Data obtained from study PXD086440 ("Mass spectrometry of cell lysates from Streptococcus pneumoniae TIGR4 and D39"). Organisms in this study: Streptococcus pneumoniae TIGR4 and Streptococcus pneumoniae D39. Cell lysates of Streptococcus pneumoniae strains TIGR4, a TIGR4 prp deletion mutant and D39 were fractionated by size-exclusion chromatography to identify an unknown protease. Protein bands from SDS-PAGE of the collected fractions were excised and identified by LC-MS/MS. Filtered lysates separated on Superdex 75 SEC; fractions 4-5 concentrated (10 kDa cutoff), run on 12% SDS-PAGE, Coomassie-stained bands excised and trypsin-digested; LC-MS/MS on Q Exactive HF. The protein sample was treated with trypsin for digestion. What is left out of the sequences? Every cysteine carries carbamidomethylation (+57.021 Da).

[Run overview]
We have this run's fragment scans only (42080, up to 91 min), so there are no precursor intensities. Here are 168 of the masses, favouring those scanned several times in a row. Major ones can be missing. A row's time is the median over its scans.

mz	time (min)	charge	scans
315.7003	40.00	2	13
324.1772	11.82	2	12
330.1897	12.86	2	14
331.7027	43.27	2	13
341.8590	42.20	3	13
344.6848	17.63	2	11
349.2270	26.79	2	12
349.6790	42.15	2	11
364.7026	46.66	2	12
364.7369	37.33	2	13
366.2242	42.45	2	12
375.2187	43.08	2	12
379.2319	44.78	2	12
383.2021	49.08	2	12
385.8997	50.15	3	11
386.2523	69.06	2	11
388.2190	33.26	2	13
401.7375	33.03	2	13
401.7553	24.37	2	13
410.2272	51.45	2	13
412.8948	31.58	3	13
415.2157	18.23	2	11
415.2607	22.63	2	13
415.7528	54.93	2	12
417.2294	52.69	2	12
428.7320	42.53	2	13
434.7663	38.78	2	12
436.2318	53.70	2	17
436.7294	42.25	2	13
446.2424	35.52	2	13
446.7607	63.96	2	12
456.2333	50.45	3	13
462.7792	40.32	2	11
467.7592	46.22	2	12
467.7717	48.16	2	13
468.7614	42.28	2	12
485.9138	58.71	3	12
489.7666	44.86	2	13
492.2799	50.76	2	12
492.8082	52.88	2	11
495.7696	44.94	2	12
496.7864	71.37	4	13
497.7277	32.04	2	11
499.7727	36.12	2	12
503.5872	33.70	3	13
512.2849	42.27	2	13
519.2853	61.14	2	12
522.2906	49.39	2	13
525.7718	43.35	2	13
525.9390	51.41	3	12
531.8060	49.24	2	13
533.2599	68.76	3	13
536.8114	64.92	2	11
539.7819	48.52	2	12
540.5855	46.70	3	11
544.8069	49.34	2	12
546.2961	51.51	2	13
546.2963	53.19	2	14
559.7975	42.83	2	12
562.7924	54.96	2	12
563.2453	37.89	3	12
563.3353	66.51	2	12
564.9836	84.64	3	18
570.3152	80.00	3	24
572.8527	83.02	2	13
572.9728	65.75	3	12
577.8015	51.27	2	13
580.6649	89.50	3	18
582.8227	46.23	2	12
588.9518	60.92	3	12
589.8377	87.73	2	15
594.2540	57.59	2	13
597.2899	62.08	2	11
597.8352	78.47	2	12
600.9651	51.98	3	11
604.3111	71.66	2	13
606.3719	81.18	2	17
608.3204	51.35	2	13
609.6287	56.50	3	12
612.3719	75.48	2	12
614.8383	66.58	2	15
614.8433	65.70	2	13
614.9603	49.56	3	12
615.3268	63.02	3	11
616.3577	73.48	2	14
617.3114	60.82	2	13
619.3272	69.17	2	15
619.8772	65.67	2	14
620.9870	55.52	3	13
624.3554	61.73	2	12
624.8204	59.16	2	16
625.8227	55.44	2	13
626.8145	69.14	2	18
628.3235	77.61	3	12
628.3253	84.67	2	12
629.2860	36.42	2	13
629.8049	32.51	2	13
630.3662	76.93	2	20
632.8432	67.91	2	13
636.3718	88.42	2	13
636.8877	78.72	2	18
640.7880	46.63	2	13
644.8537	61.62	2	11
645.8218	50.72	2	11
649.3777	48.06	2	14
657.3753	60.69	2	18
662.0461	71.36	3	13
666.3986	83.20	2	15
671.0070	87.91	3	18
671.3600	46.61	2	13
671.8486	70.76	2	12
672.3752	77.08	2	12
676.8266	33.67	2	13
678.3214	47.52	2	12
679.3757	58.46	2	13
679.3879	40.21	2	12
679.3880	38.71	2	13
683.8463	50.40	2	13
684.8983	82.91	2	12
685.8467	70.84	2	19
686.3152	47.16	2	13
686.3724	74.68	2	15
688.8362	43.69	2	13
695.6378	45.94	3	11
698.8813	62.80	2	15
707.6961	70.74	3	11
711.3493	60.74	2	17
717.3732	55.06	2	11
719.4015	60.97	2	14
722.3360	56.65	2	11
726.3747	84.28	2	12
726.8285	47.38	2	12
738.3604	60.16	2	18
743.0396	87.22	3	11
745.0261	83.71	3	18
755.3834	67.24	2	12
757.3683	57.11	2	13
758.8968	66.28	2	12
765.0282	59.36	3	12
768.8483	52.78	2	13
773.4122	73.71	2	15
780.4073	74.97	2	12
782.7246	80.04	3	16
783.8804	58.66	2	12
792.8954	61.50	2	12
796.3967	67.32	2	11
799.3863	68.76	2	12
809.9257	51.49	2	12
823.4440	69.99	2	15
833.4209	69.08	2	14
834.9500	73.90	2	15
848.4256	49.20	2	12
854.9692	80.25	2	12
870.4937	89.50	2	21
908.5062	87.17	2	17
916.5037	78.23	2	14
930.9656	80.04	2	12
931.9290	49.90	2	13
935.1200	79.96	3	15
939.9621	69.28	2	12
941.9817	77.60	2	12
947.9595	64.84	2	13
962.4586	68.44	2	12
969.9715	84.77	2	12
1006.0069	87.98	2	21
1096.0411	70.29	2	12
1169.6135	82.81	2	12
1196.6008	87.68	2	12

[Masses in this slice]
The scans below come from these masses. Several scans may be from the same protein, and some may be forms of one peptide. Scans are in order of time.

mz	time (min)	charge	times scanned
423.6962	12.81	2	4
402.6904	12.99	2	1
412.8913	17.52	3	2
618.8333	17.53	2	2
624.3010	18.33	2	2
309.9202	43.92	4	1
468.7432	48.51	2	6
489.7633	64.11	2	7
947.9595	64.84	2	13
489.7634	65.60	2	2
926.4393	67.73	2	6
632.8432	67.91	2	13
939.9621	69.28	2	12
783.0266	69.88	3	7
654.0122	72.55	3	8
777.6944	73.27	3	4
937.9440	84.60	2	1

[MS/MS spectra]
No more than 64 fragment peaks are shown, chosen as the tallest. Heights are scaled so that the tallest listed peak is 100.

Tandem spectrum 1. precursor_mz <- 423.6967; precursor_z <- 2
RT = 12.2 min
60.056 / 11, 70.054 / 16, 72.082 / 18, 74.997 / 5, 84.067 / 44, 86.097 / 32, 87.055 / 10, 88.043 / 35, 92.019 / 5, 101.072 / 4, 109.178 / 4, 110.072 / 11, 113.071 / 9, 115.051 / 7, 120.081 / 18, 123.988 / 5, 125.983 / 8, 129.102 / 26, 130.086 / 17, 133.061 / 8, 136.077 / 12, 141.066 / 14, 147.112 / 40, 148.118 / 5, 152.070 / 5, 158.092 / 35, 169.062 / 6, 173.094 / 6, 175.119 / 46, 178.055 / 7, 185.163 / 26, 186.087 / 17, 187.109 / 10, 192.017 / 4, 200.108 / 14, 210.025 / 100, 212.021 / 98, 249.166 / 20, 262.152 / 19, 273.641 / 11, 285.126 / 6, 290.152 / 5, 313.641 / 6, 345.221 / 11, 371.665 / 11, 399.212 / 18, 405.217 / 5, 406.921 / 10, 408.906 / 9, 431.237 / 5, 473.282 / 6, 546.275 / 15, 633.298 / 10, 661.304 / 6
Explained peaks: y1 +R (175.119); y2 +S (262.152); y3 +H (399.212); y4 +F (546.275); y4²⁺ (273.641); y5 +D (661.304); b2 +NA (186.087); b2-NH3 (169.062); a1 (87.055); a2 (158.092); immonium H (110.072); immonium F (120.081)
Match: NADFHSR, probability 0.99

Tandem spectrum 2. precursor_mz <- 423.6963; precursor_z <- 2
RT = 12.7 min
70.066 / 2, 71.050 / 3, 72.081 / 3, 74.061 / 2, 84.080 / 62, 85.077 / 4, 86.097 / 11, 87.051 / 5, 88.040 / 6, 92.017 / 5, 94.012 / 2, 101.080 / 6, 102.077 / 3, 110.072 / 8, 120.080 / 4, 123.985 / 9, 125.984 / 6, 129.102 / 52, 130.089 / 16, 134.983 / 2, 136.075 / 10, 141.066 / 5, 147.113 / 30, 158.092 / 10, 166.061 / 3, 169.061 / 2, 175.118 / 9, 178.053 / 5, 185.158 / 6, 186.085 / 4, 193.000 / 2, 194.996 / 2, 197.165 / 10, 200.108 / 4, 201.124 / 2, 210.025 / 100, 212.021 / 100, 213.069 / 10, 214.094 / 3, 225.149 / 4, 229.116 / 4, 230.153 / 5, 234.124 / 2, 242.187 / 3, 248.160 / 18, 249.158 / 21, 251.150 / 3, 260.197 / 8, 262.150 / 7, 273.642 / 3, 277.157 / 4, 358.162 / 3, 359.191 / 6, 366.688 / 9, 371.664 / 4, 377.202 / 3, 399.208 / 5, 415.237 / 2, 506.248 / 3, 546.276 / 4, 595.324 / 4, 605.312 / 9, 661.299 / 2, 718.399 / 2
Same precursor as scan 1. Shared peaks include that scan's b2, y1, y2, y3, y4, y4²⁺ and y5.
Explained peaks: y1 +R (175.118); y2 +S (262.150); y3 +H (399.208); y4 +F (546.276); y4²⁺ (273.642); y5 +D (661.299); b2 +NA (186.085); y6-NH3²⁺ (358.162); b2-NH3 (169.061); a2 (158.092); immonium D (88.040); immonium H (110.072); immonium F (120.080)
Match: NADFHSR, probability 0.90

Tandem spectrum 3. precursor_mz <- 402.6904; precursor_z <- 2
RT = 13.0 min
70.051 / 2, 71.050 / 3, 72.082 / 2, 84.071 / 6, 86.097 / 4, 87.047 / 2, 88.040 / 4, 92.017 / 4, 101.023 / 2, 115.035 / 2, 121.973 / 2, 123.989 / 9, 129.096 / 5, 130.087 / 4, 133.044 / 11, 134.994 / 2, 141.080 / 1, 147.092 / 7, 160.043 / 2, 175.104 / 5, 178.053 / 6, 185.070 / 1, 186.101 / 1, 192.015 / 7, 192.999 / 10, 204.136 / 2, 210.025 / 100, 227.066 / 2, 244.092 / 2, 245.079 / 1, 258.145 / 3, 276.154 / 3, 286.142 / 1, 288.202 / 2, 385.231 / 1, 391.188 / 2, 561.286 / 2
Explained peaks: y2 +EK (276.154); y3 +D (391.188); y5 +GI (561.286); b2 +DQ (244.092); y1-NH3 (130.087); y2-H2O (258.145); b2-NH3 (227.066); a1 (88.040); immonium L/I (86.097)
Match: DQGIDEK, probability 0.90

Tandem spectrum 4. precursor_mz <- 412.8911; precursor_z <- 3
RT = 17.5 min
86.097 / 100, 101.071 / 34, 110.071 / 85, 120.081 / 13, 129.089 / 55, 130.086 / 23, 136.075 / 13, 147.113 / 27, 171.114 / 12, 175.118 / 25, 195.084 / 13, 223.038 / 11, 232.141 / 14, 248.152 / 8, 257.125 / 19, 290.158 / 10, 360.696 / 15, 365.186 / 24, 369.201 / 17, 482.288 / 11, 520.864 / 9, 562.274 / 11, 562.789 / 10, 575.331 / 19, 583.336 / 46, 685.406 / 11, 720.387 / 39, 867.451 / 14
Explained peaks: y1 +R (175.118); y2 +G (232.141); y3 +H (369.201); y4 +I (482.288); y5 +T (583.336); y6 +H (720.387); y6²⁺ (360.696); y7 +F (867.451); b2 +IG (171.114); int(GAQ) (257.125); immonium L/I (86.097); immonium Q (101.071); immonium H (110.071); immonium F (120.081)
Match: IGAQFHTIHGR, probability 0.99

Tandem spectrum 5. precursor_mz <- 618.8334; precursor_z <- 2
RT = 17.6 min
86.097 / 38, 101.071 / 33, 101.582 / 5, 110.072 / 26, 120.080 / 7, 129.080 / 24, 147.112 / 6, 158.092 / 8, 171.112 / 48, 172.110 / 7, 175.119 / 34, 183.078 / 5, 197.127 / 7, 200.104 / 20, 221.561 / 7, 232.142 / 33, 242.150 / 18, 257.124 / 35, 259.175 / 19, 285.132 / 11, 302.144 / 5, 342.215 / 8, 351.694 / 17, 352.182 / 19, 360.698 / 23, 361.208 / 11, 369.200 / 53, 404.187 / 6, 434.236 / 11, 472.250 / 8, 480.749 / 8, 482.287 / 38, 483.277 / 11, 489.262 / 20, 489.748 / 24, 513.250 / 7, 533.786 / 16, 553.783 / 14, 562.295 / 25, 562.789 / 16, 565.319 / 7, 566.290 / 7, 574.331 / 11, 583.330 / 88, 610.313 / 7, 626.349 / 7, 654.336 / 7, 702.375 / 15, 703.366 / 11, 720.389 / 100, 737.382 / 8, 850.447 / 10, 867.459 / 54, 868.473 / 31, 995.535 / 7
The same neutral mass as scan 4, in a different charge state and at about the same time. Shared peaks include that scan's y1, y2, y3, y4, y5, y6, y6²⁺ and y7.
Explained peaks: y1 +R (175.119); y2 +G (232.142); y3 +H (369.200); y4 +I (482.287); y5 +T (583.330); y6 +H (720.389); y6²⁺ (360.698); y7 +F (867.459); y7²⁺ (434.236); y8 +Q (995.535); y9²⁺ +A (533.786); y10²⁺ +G (562.295); b2 +IG (171.112); b3 +A (242.150); b6 +QFH (654.336); b8 +TI (868.473); y1-NH3 (158.092); y5-H2O (565.319); y6-H2O (702.375); y6-NH3 (703.366); y6-H2O²⁺ (351.694); y6-NH3²⁺ (352.182); y8-H2O²⁺ (489.262); y8-NH3²⁺ (489.748); y10-NH3²⁺ (553.783); b7-H2O (737.382); b8-H2O (850.447); prec-NH3²⁺ (610.313); int(AQ-CO) (172.110); int(AQ) (200.104); int(GAQ) (257.124); int(FH) (285.132); immonium L/I (86.097); immonium Q (101.071); immonium H (110.072); immonium F (120.080)
Match: IGAQFHTIHGR, probability 0.99

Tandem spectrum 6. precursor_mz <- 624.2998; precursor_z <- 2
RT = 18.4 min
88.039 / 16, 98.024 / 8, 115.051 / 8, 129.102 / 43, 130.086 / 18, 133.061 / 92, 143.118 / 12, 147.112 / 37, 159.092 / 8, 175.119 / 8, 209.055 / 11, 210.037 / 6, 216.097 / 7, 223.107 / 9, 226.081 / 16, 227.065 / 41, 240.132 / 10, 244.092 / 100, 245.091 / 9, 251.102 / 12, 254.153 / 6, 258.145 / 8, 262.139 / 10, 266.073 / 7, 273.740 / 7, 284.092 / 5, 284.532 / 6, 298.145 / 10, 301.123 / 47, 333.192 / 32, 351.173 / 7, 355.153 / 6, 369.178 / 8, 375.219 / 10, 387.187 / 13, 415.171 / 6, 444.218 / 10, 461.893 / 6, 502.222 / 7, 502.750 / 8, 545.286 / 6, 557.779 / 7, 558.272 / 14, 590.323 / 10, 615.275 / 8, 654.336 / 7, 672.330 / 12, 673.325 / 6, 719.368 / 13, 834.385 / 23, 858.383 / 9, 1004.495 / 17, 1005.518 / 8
Compared with scan 3, the neutral mass is about 443.22 Da heavier. The peaks in common include that scan's b2. Shifted by that mass: that scan's y2 to 719.368 (y5 here), y5 to 1004.495 (y8 here).
Explained peaks: y1 +K (147.112); y2 +W (333.192); y4 +KE (590.323); y5 +E (719.368); y6 +D (834.385); y8 +GI (1004.495); y8²⁺ (502.750); b2 +DQ (244.092); y1-H2O (129.102); y1-NH3 (130.086); y3-H2O (444.218); y9-H2O²⁺ (557.779); y9-NH3²⁺ (558.272); b2-H2O (226.081); b2-NH3 (227.065); b3-NH3 (284.092); a1 (88.039); a2 (216.097); int(EK-H2O) (240.132); int(EK) (258.145); int(EKE) (387.187); immonium W (159.092)
Match: DQGIDEKEWK, probability 0.99

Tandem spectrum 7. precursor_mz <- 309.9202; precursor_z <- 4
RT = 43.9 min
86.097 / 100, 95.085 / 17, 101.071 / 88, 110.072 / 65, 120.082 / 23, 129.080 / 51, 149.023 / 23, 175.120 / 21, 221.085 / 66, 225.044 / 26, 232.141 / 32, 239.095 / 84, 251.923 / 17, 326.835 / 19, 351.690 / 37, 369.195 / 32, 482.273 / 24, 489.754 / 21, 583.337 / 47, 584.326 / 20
The same neutral mass as scan 4, at another charge, but 26 min later. The peaks in common include scan 4's y1, y2, y3 and y5.
Explained peaks: y1 +R (175.120); y2 +G (232.141); y3 +H (369.195); y5 +TI (583.337); y6-H2O²⁺ (351.690); y8-NH3²⁺ (489.754); immonium L/I (86.097); immonium Q (101.071); immonium H (110.072); immonium F (120.082)
Match: IGAQFHTIHGR, probability 0.90

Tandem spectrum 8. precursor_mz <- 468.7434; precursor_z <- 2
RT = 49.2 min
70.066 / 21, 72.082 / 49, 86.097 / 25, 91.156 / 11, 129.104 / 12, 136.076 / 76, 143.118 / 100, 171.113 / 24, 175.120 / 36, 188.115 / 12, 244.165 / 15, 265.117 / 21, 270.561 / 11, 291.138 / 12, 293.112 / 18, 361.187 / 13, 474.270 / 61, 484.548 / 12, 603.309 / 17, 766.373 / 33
Explained peaks: y1 +R (175.120); y3 +GE (361.187); y4 +L (474.270); y5 +E (603.309); y6 +Y (766.373); b2 +AV (171.113); a2 (143.118); int(YE-CO) (265.117); int(YE) (293.112); immonium V (72.082); immonium L/I (86.097); immonium Y (136.076)
Match: AVYELGER, probability 0.99

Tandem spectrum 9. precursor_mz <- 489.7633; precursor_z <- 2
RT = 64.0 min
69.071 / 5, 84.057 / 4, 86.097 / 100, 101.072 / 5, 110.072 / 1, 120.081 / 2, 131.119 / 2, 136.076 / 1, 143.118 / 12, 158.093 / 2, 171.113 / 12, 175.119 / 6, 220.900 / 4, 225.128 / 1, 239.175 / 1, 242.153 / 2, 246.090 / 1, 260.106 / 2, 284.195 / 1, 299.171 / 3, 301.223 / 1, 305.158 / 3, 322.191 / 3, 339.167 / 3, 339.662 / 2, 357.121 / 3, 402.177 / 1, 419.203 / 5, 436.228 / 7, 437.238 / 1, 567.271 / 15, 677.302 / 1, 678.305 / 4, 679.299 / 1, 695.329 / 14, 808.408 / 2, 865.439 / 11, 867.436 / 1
Explained peaks: y1 +R (175.119); y2 +F (322.191); y3 +N (436.228); y4 +M (567.271); y5 +Q (695.329); y6 +I (808.408); y7 +G (865.439); b2 +IG (171.113); b3 +I (284.195); y1-NH3 (158.093); y2-NH3 (305.158); y3-NH3 (419.203); y5-NH3 (678.305); a2 (143.118); int(MN) (246.090); int(QM) (260.106); int(GIQ) (299.171); immonium L/I (86.097); immonium Q (101.072); immonium F (120.081)
Match: IGIQMNFR, probability 0.99

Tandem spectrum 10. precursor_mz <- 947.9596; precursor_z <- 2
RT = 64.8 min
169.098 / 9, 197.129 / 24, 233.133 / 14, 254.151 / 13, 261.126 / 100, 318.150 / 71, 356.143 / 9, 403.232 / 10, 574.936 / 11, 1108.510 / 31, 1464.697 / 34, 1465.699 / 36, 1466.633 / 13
Explained peaks: y10 (1108.510); y14 (1464.697); b2 +M[Oxidation]L (261.126); b3 +G (318.150); b2-CH4SO (197.129); b3-CH4SO (254.151); a2 (233.133); int(PA) (169.098); int(PEE) (356.143); y14 13C (1465.699)
Match: M[Oxidation]LGLPASTPEEGVESYAK, probability 0.60; or something unlisted, probability 0.40

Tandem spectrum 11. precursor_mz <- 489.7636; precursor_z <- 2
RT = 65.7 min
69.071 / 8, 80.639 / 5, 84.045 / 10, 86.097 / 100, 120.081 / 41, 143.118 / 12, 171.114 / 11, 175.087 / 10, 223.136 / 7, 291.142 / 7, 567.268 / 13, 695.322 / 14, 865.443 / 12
Same precursor as scan 9, but 2 min later. Recurring here: that scan's b2, y4, y5 and y7.
Explained peaks: y4 (567.268); y5 +Q (695.322); y7 +GI (865.443); b2 +IG (171.114); a2 (143.118); immonium Q-NH3 (84.045); immonium L/I (86.097); immonium F (120.081)
Match: IGIQMNFR, probability 0.99

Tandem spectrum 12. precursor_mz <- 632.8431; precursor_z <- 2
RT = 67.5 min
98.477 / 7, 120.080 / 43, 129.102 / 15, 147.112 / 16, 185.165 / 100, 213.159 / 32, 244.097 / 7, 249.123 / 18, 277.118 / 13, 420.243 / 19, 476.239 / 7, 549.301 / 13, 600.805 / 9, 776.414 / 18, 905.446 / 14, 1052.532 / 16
Explained peaks: y1 +K (147.112); y4 +SSV (420.243); y7 +NLE (776.414); y8 +E (905.446); y9 +F (1052.532); b2 +LV (213.159); y1-H2O (129.102); a2 (185.165); int(FE-CO) (249.123); int(FE) (277.118); immonium F (120.080)
Match: LVFENLESSVK, probability 0.99

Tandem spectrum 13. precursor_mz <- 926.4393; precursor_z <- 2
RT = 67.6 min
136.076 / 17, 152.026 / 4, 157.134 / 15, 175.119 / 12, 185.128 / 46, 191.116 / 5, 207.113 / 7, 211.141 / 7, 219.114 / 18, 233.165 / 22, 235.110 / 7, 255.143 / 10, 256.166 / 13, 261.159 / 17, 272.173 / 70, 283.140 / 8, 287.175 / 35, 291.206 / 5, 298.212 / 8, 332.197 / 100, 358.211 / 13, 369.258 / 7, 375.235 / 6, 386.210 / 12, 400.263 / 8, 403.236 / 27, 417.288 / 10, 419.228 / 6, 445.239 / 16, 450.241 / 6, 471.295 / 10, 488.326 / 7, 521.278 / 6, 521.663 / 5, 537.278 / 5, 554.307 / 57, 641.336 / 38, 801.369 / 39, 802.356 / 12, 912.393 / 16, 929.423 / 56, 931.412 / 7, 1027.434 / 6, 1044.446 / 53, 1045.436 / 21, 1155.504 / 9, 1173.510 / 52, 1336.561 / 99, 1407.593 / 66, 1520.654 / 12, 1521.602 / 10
Explained peaks: y1 +R (175.119); y2 +P (272.173); y3 +N (386.210); y5 +PA (554.307); y6 +S (641.336); y7 +C (801.369); y8 +Q (929.423); y9 +D (1044.446); y10 +E (1173.510); y11 +Y (1336.561); y12 +A (1407.593); y13 +L (1520.654); b2 +LA (185.128); b3 +F (332.197); y2-NH3 (255.143); y5-NH3 (537.278); y8-NH3 (912.393); y9-NH3 (1027.434); y10-H2O (1155.504); a2 (157.134); int(AF-CO) (191.116); int(AY-CO) (207.113); int(AF) (219.114); int(FL-CO) (233.165); int(AY) (235.110); int(FL) (261.159); int(PAN) (283.140); int(AFLA) (403.236); immonium Y (136.076)
Match: LAFLAYEDQCSPANPR, probability 0.99

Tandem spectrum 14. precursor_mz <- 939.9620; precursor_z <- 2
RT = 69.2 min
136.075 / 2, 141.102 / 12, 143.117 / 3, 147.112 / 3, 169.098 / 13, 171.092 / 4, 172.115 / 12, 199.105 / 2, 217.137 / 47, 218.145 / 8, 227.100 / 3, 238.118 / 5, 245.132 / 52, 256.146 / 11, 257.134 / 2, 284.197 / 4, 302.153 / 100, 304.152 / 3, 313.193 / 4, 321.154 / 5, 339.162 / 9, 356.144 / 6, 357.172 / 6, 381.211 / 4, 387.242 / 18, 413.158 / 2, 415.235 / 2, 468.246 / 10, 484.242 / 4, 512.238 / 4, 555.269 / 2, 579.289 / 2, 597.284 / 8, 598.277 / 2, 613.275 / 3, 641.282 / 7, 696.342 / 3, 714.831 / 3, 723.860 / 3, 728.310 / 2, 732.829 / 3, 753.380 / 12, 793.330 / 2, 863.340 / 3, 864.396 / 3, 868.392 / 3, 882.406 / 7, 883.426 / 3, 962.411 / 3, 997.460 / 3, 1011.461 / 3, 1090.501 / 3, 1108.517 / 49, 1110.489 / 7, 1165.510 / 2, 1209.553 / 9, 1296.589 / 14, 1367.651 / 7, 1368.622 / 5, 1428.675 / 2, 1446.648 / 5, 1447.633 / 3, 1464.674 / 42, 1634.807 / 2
Explained peaks: y1 +K (147.112); y3 +YA (381.211); y4 +S (468.246); y5 +E (597.284); y7 +GV (753.380); y8 +E (882.406); y9 +E (1011.461); y10 +P (1108.517); y11 +T (1209.553); y12 +S (1296.589); y13 +A (1367.651); y14 +P (1464.674); y16 +GL (1634.807); b2 +ML (245.132); b3 +G (302.153); b4 +L (415.235); y5-H2O (579.289); y8-H2O (864.396); y10-H2O (1090.501); y14-H2O (1446.648); y14-NH3 (1447.633); a2 (217.137); a4 (387.242); int(PA-CO) (141.102); int(PA) (169.098); int(TP) (199.105); int(PE) (227.100); int(LGL) (284.197); int(PEE) (356.144); immonium Y (136.075)
Match: MLGLPASTPEEGVESYAK, probability 0.99

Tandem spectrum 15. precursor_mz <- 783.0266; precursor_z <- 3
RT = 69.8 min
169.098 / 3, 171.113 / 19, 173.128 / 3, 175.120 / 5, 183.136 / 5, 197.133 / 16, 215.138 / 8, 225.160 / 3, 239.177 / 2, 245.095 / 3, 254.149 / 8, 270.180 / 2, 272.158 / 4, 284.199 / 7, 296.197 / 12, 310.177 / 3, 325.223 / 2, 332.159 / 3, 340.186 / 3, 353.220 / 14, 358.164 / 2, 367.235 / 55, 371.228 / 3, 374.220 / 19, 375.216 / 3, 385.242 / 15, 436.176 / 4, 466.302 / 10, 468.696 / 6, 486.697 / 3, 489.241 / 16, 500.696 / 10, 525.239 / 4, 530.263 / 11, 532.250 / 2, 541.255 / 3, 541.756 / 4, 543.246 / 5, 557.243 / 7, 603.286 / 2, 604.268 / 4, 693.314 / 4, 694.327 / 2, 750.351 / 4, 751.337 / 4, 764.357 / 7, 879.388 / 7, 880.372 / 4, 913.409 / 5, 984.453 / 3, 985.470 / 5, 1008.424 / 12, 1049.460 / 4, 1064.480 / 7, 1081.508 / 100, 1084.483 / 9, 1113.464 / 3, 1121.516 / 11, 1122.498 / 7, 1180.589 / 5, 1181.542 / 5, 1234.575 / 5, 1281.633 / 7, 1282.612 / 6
Explained peaks: y2 +YK (310.177); y4 +YG (530.263); y5 +Y (693.314); y6 +A (764.357); y7 +D (879.388); y8 +E (1008.424); y9 +I (1121.516); y10 +I (1234.575); b9 (1113.464); b9²⁺ (557.243)
Match: LPM[Oxidation]VDHM[Oxidation]QEIIEDAYYGYK, probability 0.90

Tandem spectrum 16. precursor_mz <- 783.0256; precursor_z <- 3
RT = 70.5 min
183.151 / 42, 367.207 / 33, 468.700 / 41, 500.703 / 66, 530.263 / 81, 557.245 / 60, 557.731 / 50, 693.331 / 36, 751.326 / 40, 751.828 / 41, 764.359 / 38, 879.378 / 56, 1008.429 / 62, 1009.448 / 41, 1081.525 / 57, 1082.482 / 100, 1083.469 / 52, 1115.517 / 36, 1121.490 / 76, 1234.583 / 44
Same precursor as scan 15. Shared peaks include that scan's b9²⁺, y4, y5, y6, y7, y8 and y10.
Explained peaks: y4 (530.263); y5 +Y (693.331); y6 +A (764.359); y7 +D (879.378); y8 +E (1008.429); y10 +II (1234.583); b9²⁺ (557.245); a2 (183.151)
Match: LPM[Oxidation]VDHM[Oxidation]QEIIEDAYYGYK, probability 0.90

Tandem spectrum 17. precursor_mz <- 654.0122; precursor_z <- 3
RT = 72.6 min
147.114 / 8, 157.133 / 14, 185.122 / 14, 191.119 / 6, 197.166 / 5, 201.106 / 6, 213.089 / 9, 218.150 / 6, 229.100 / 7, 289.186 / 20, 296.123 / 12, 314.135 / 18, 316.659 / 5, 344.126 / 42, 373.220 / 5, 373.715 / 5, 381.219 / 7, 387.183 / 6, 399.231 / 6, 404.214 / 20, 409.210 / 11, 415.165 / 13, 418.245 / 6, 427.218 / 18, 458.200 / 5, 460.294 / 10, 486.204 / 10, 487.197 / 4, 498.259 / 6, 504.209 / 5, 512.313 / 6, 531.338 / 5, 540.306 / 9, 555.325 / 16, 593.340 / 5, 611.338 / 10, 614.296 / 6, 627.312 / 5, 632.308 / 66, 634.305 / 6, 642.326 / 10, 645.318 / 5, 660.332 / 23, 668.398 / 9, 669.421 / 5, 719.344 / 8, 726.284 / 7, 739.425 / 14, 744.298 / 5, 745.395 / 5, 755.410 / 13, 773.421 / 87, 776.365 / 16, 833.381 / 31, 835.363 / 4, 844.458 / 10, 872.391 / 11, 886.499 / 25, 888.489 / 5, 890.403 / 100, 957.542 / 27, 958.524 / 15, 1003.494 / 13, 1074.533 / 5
Explained peaks: y1 +K (147.114); y2 +A (218.150); y3 +A (289.186); y4 +D (404.214); y6 +PM (632.308); y6²⁺ (316.659); y7 +S (719.344); y8 +G (776.365); y9 +G (833.381); y10 +G (890.403); y11 +L (1003.494); y12 +A (1074.533); b6 (660.332); b7 +I (773.421); b8 +I (886.499); b9 +A (957.542); y4-NH3 (387.183); y6-H2O (614.296); y10-H2O (872.391); b2-H2O (201.106); b6-H2O (642.326); b7-H2O (755.410); b11-H2O²⁺ (555.325); a2 (191.119); int(PD) (213.089); int(PM) (229.100); int(PDT-H2O) (296.123); int(PDT) (314.135); int(PMD) (344.126); int(PMDA) (415.165); int(PDTI) (427.218); int(PMDAA) (486.204); int(PDTII) (540.306); int(PDTIIA) (611.338)
Match: AFKPDTIIALGGGSPMDAAK, probability 0.99

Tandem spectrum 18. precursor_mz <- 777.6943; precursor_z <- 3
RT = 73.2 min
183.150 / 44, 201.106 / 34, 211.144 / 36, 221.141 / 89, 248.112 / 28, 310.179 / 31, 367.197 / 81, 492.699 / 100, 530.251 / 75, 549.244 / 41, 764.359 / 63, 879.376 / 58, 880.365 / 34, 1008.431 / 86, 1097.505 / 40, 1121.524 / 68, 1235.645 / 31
Relative to scan 16, this peptide measures about 15.99 Da lighter. The peaks in common include scan 16's y4, y6, y7 and y8. Shifted by that mass, divided by the ion's charge: scan 16's b9²⁺ to 549.244.
Explained peaks: y2 +YK (310.179); y3 +G (367.197); y4 +Y (530.251); y6 +AY (764.359); y7 +D (879.376); y8 +E (1008.431); y9 +I (1121.524); b2 +LP (211.144); b9²⁺ (549.244); a2 (183.150)
Match: LPMVDHM[Oxidation]QEIIEDAYYGYK, probability 0.65; or LPM[Oxidation]VDHMQEIIEDAYYGYK, probability 0.30
The doubt is over which residue is modified.

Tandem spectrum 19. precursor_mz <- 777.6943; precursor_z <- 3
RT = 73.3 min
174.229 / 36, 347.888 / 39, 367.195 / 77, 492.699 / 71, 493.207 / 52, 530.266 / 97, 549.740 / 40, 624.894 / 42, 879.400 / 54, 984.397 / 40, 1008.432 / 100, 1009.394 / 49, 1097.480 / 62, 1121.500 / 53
Explained peaks: y3 +GYK (367.195); y4 +Y (530.266); y7 +DAY (879.400); y8 +E (1008.432); y9 +I (1121.500); b9 (1097.480)
Match: LPMVDHM[Oxidation]QEIIEDAYYGYK, probability 0.45; or LPM[Oxidation]VDHMQEIIEDAYYGYK, probability 0.45
The doubt is over which residue is modified.

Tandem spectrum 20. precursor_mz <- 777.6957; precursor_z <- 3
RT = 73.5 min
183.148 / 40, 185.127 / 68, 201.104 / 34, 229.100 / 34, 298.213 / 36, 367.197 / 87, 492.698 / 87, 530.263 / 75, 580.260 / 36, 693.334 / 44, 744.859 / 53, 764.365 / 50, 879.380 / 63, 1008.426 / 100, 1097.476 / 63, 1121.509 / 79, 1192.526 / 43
Compared with scan 16, this peptide measures about 15.99 Da lighter. Recurring here: that scan's y4, y6, y7 and y8.
Explained peaks: y3 +GYK (367.197); y4 +Y (530.263); y6 +AY (764.365); y7 +D (879.380); y8 +E (1008.426); y9 +I (1121.509); b6 (693.334); b9 +M[Oxidation]QE (1097.476); b10-H2O (1192.526); a2 (183.148); int(PM-CO) (201.104); int(PM) (229.100)
Match: LPMVDHM[Oxidation]QEIIEDAYYGYK, probability 0.50; or LPM[Oxidation]VDHMQEIIEDAYYGYK, probability 0.40
The doubt is over which residue is modified.

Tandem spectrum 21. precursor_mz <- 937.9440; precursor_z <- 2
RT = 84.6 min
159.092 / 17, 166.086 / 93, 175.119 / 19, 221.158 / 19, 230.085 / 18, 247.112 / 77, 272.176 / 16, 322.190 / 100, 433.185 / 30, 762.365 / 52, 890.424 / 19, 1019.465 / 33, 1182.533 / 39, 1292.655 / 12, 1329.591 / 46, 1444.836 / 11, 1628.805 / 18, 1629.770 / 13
Explained peaks: y1 +R (175.119); y2 +F (322.190); y6 (762.365); y7 +Q (890.424); y8 +E (1019.465); y9 +Y (1182.533); y10 +F (1329.591); y12 +WL (1628.805); b2 +VM[Oxidation] (247.112); b3 +W (433.185); immonium W (159.092)
Match: VM[Oxidation]WLFYEQPEVDFR, probability 0.99

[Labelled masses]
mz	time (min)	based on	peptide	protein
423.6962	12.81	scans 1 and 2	NADFHSR	adhE
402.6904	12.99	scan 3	DQGIDEK	adhE
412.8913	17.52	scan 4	IGAQFHTIHGR	adhE
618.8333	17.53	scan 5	IGAQFHTIHGR	adhE
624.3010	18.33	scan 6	DQGIDEKEWK	adhE
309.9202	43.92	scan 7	IGAQFHTIHGR	adhE
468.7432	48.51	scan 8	AVYELGER	adhE
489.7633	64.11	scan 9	IGIQMNFR	adhE
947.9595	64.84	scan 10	M[Oxidation]LGLPASTPEEGVESYAK (uncertain)	adhE, if the peptide is right
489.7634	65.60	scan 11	IGIQMNFR	adhE
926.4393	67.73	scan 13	LAFLAYEDQCSPANPR	adhE
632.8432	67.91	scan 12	LVFENLESSVK	adhE
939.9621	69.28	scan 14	MLGLPASTPEEGVESYAK	adhE
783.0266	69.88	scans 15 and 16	LPM[Oxidation]VDHM[Oxidation]QEIIEDAYYGYK	adhE
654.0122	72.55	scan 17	AFKPDTIIALGGGSPMDAAK	adhE
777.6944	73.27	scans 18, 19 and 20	LPMVDHM[Oxidation]QEIIEDAYYGYK (site uncertain)	adhE
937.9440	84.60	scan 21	VM[Oxidation]WLFYEQPEVDFR	adhE

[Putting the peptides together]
- Scans 1, 2, 3, 4, 5, 6, 7, 8, 9, 11, 12, 13, 14, 15, 16, 17, 18, 19, 20 and 21: 12 peptides of Aldehyde-alcohol dehydrogenase (adhE, A0A0H2ZM56). These scans cover residues 549-582, 696-713, 742-752, 793-836 and 842-876 of its 883 residues. Scan 10 may belong here too.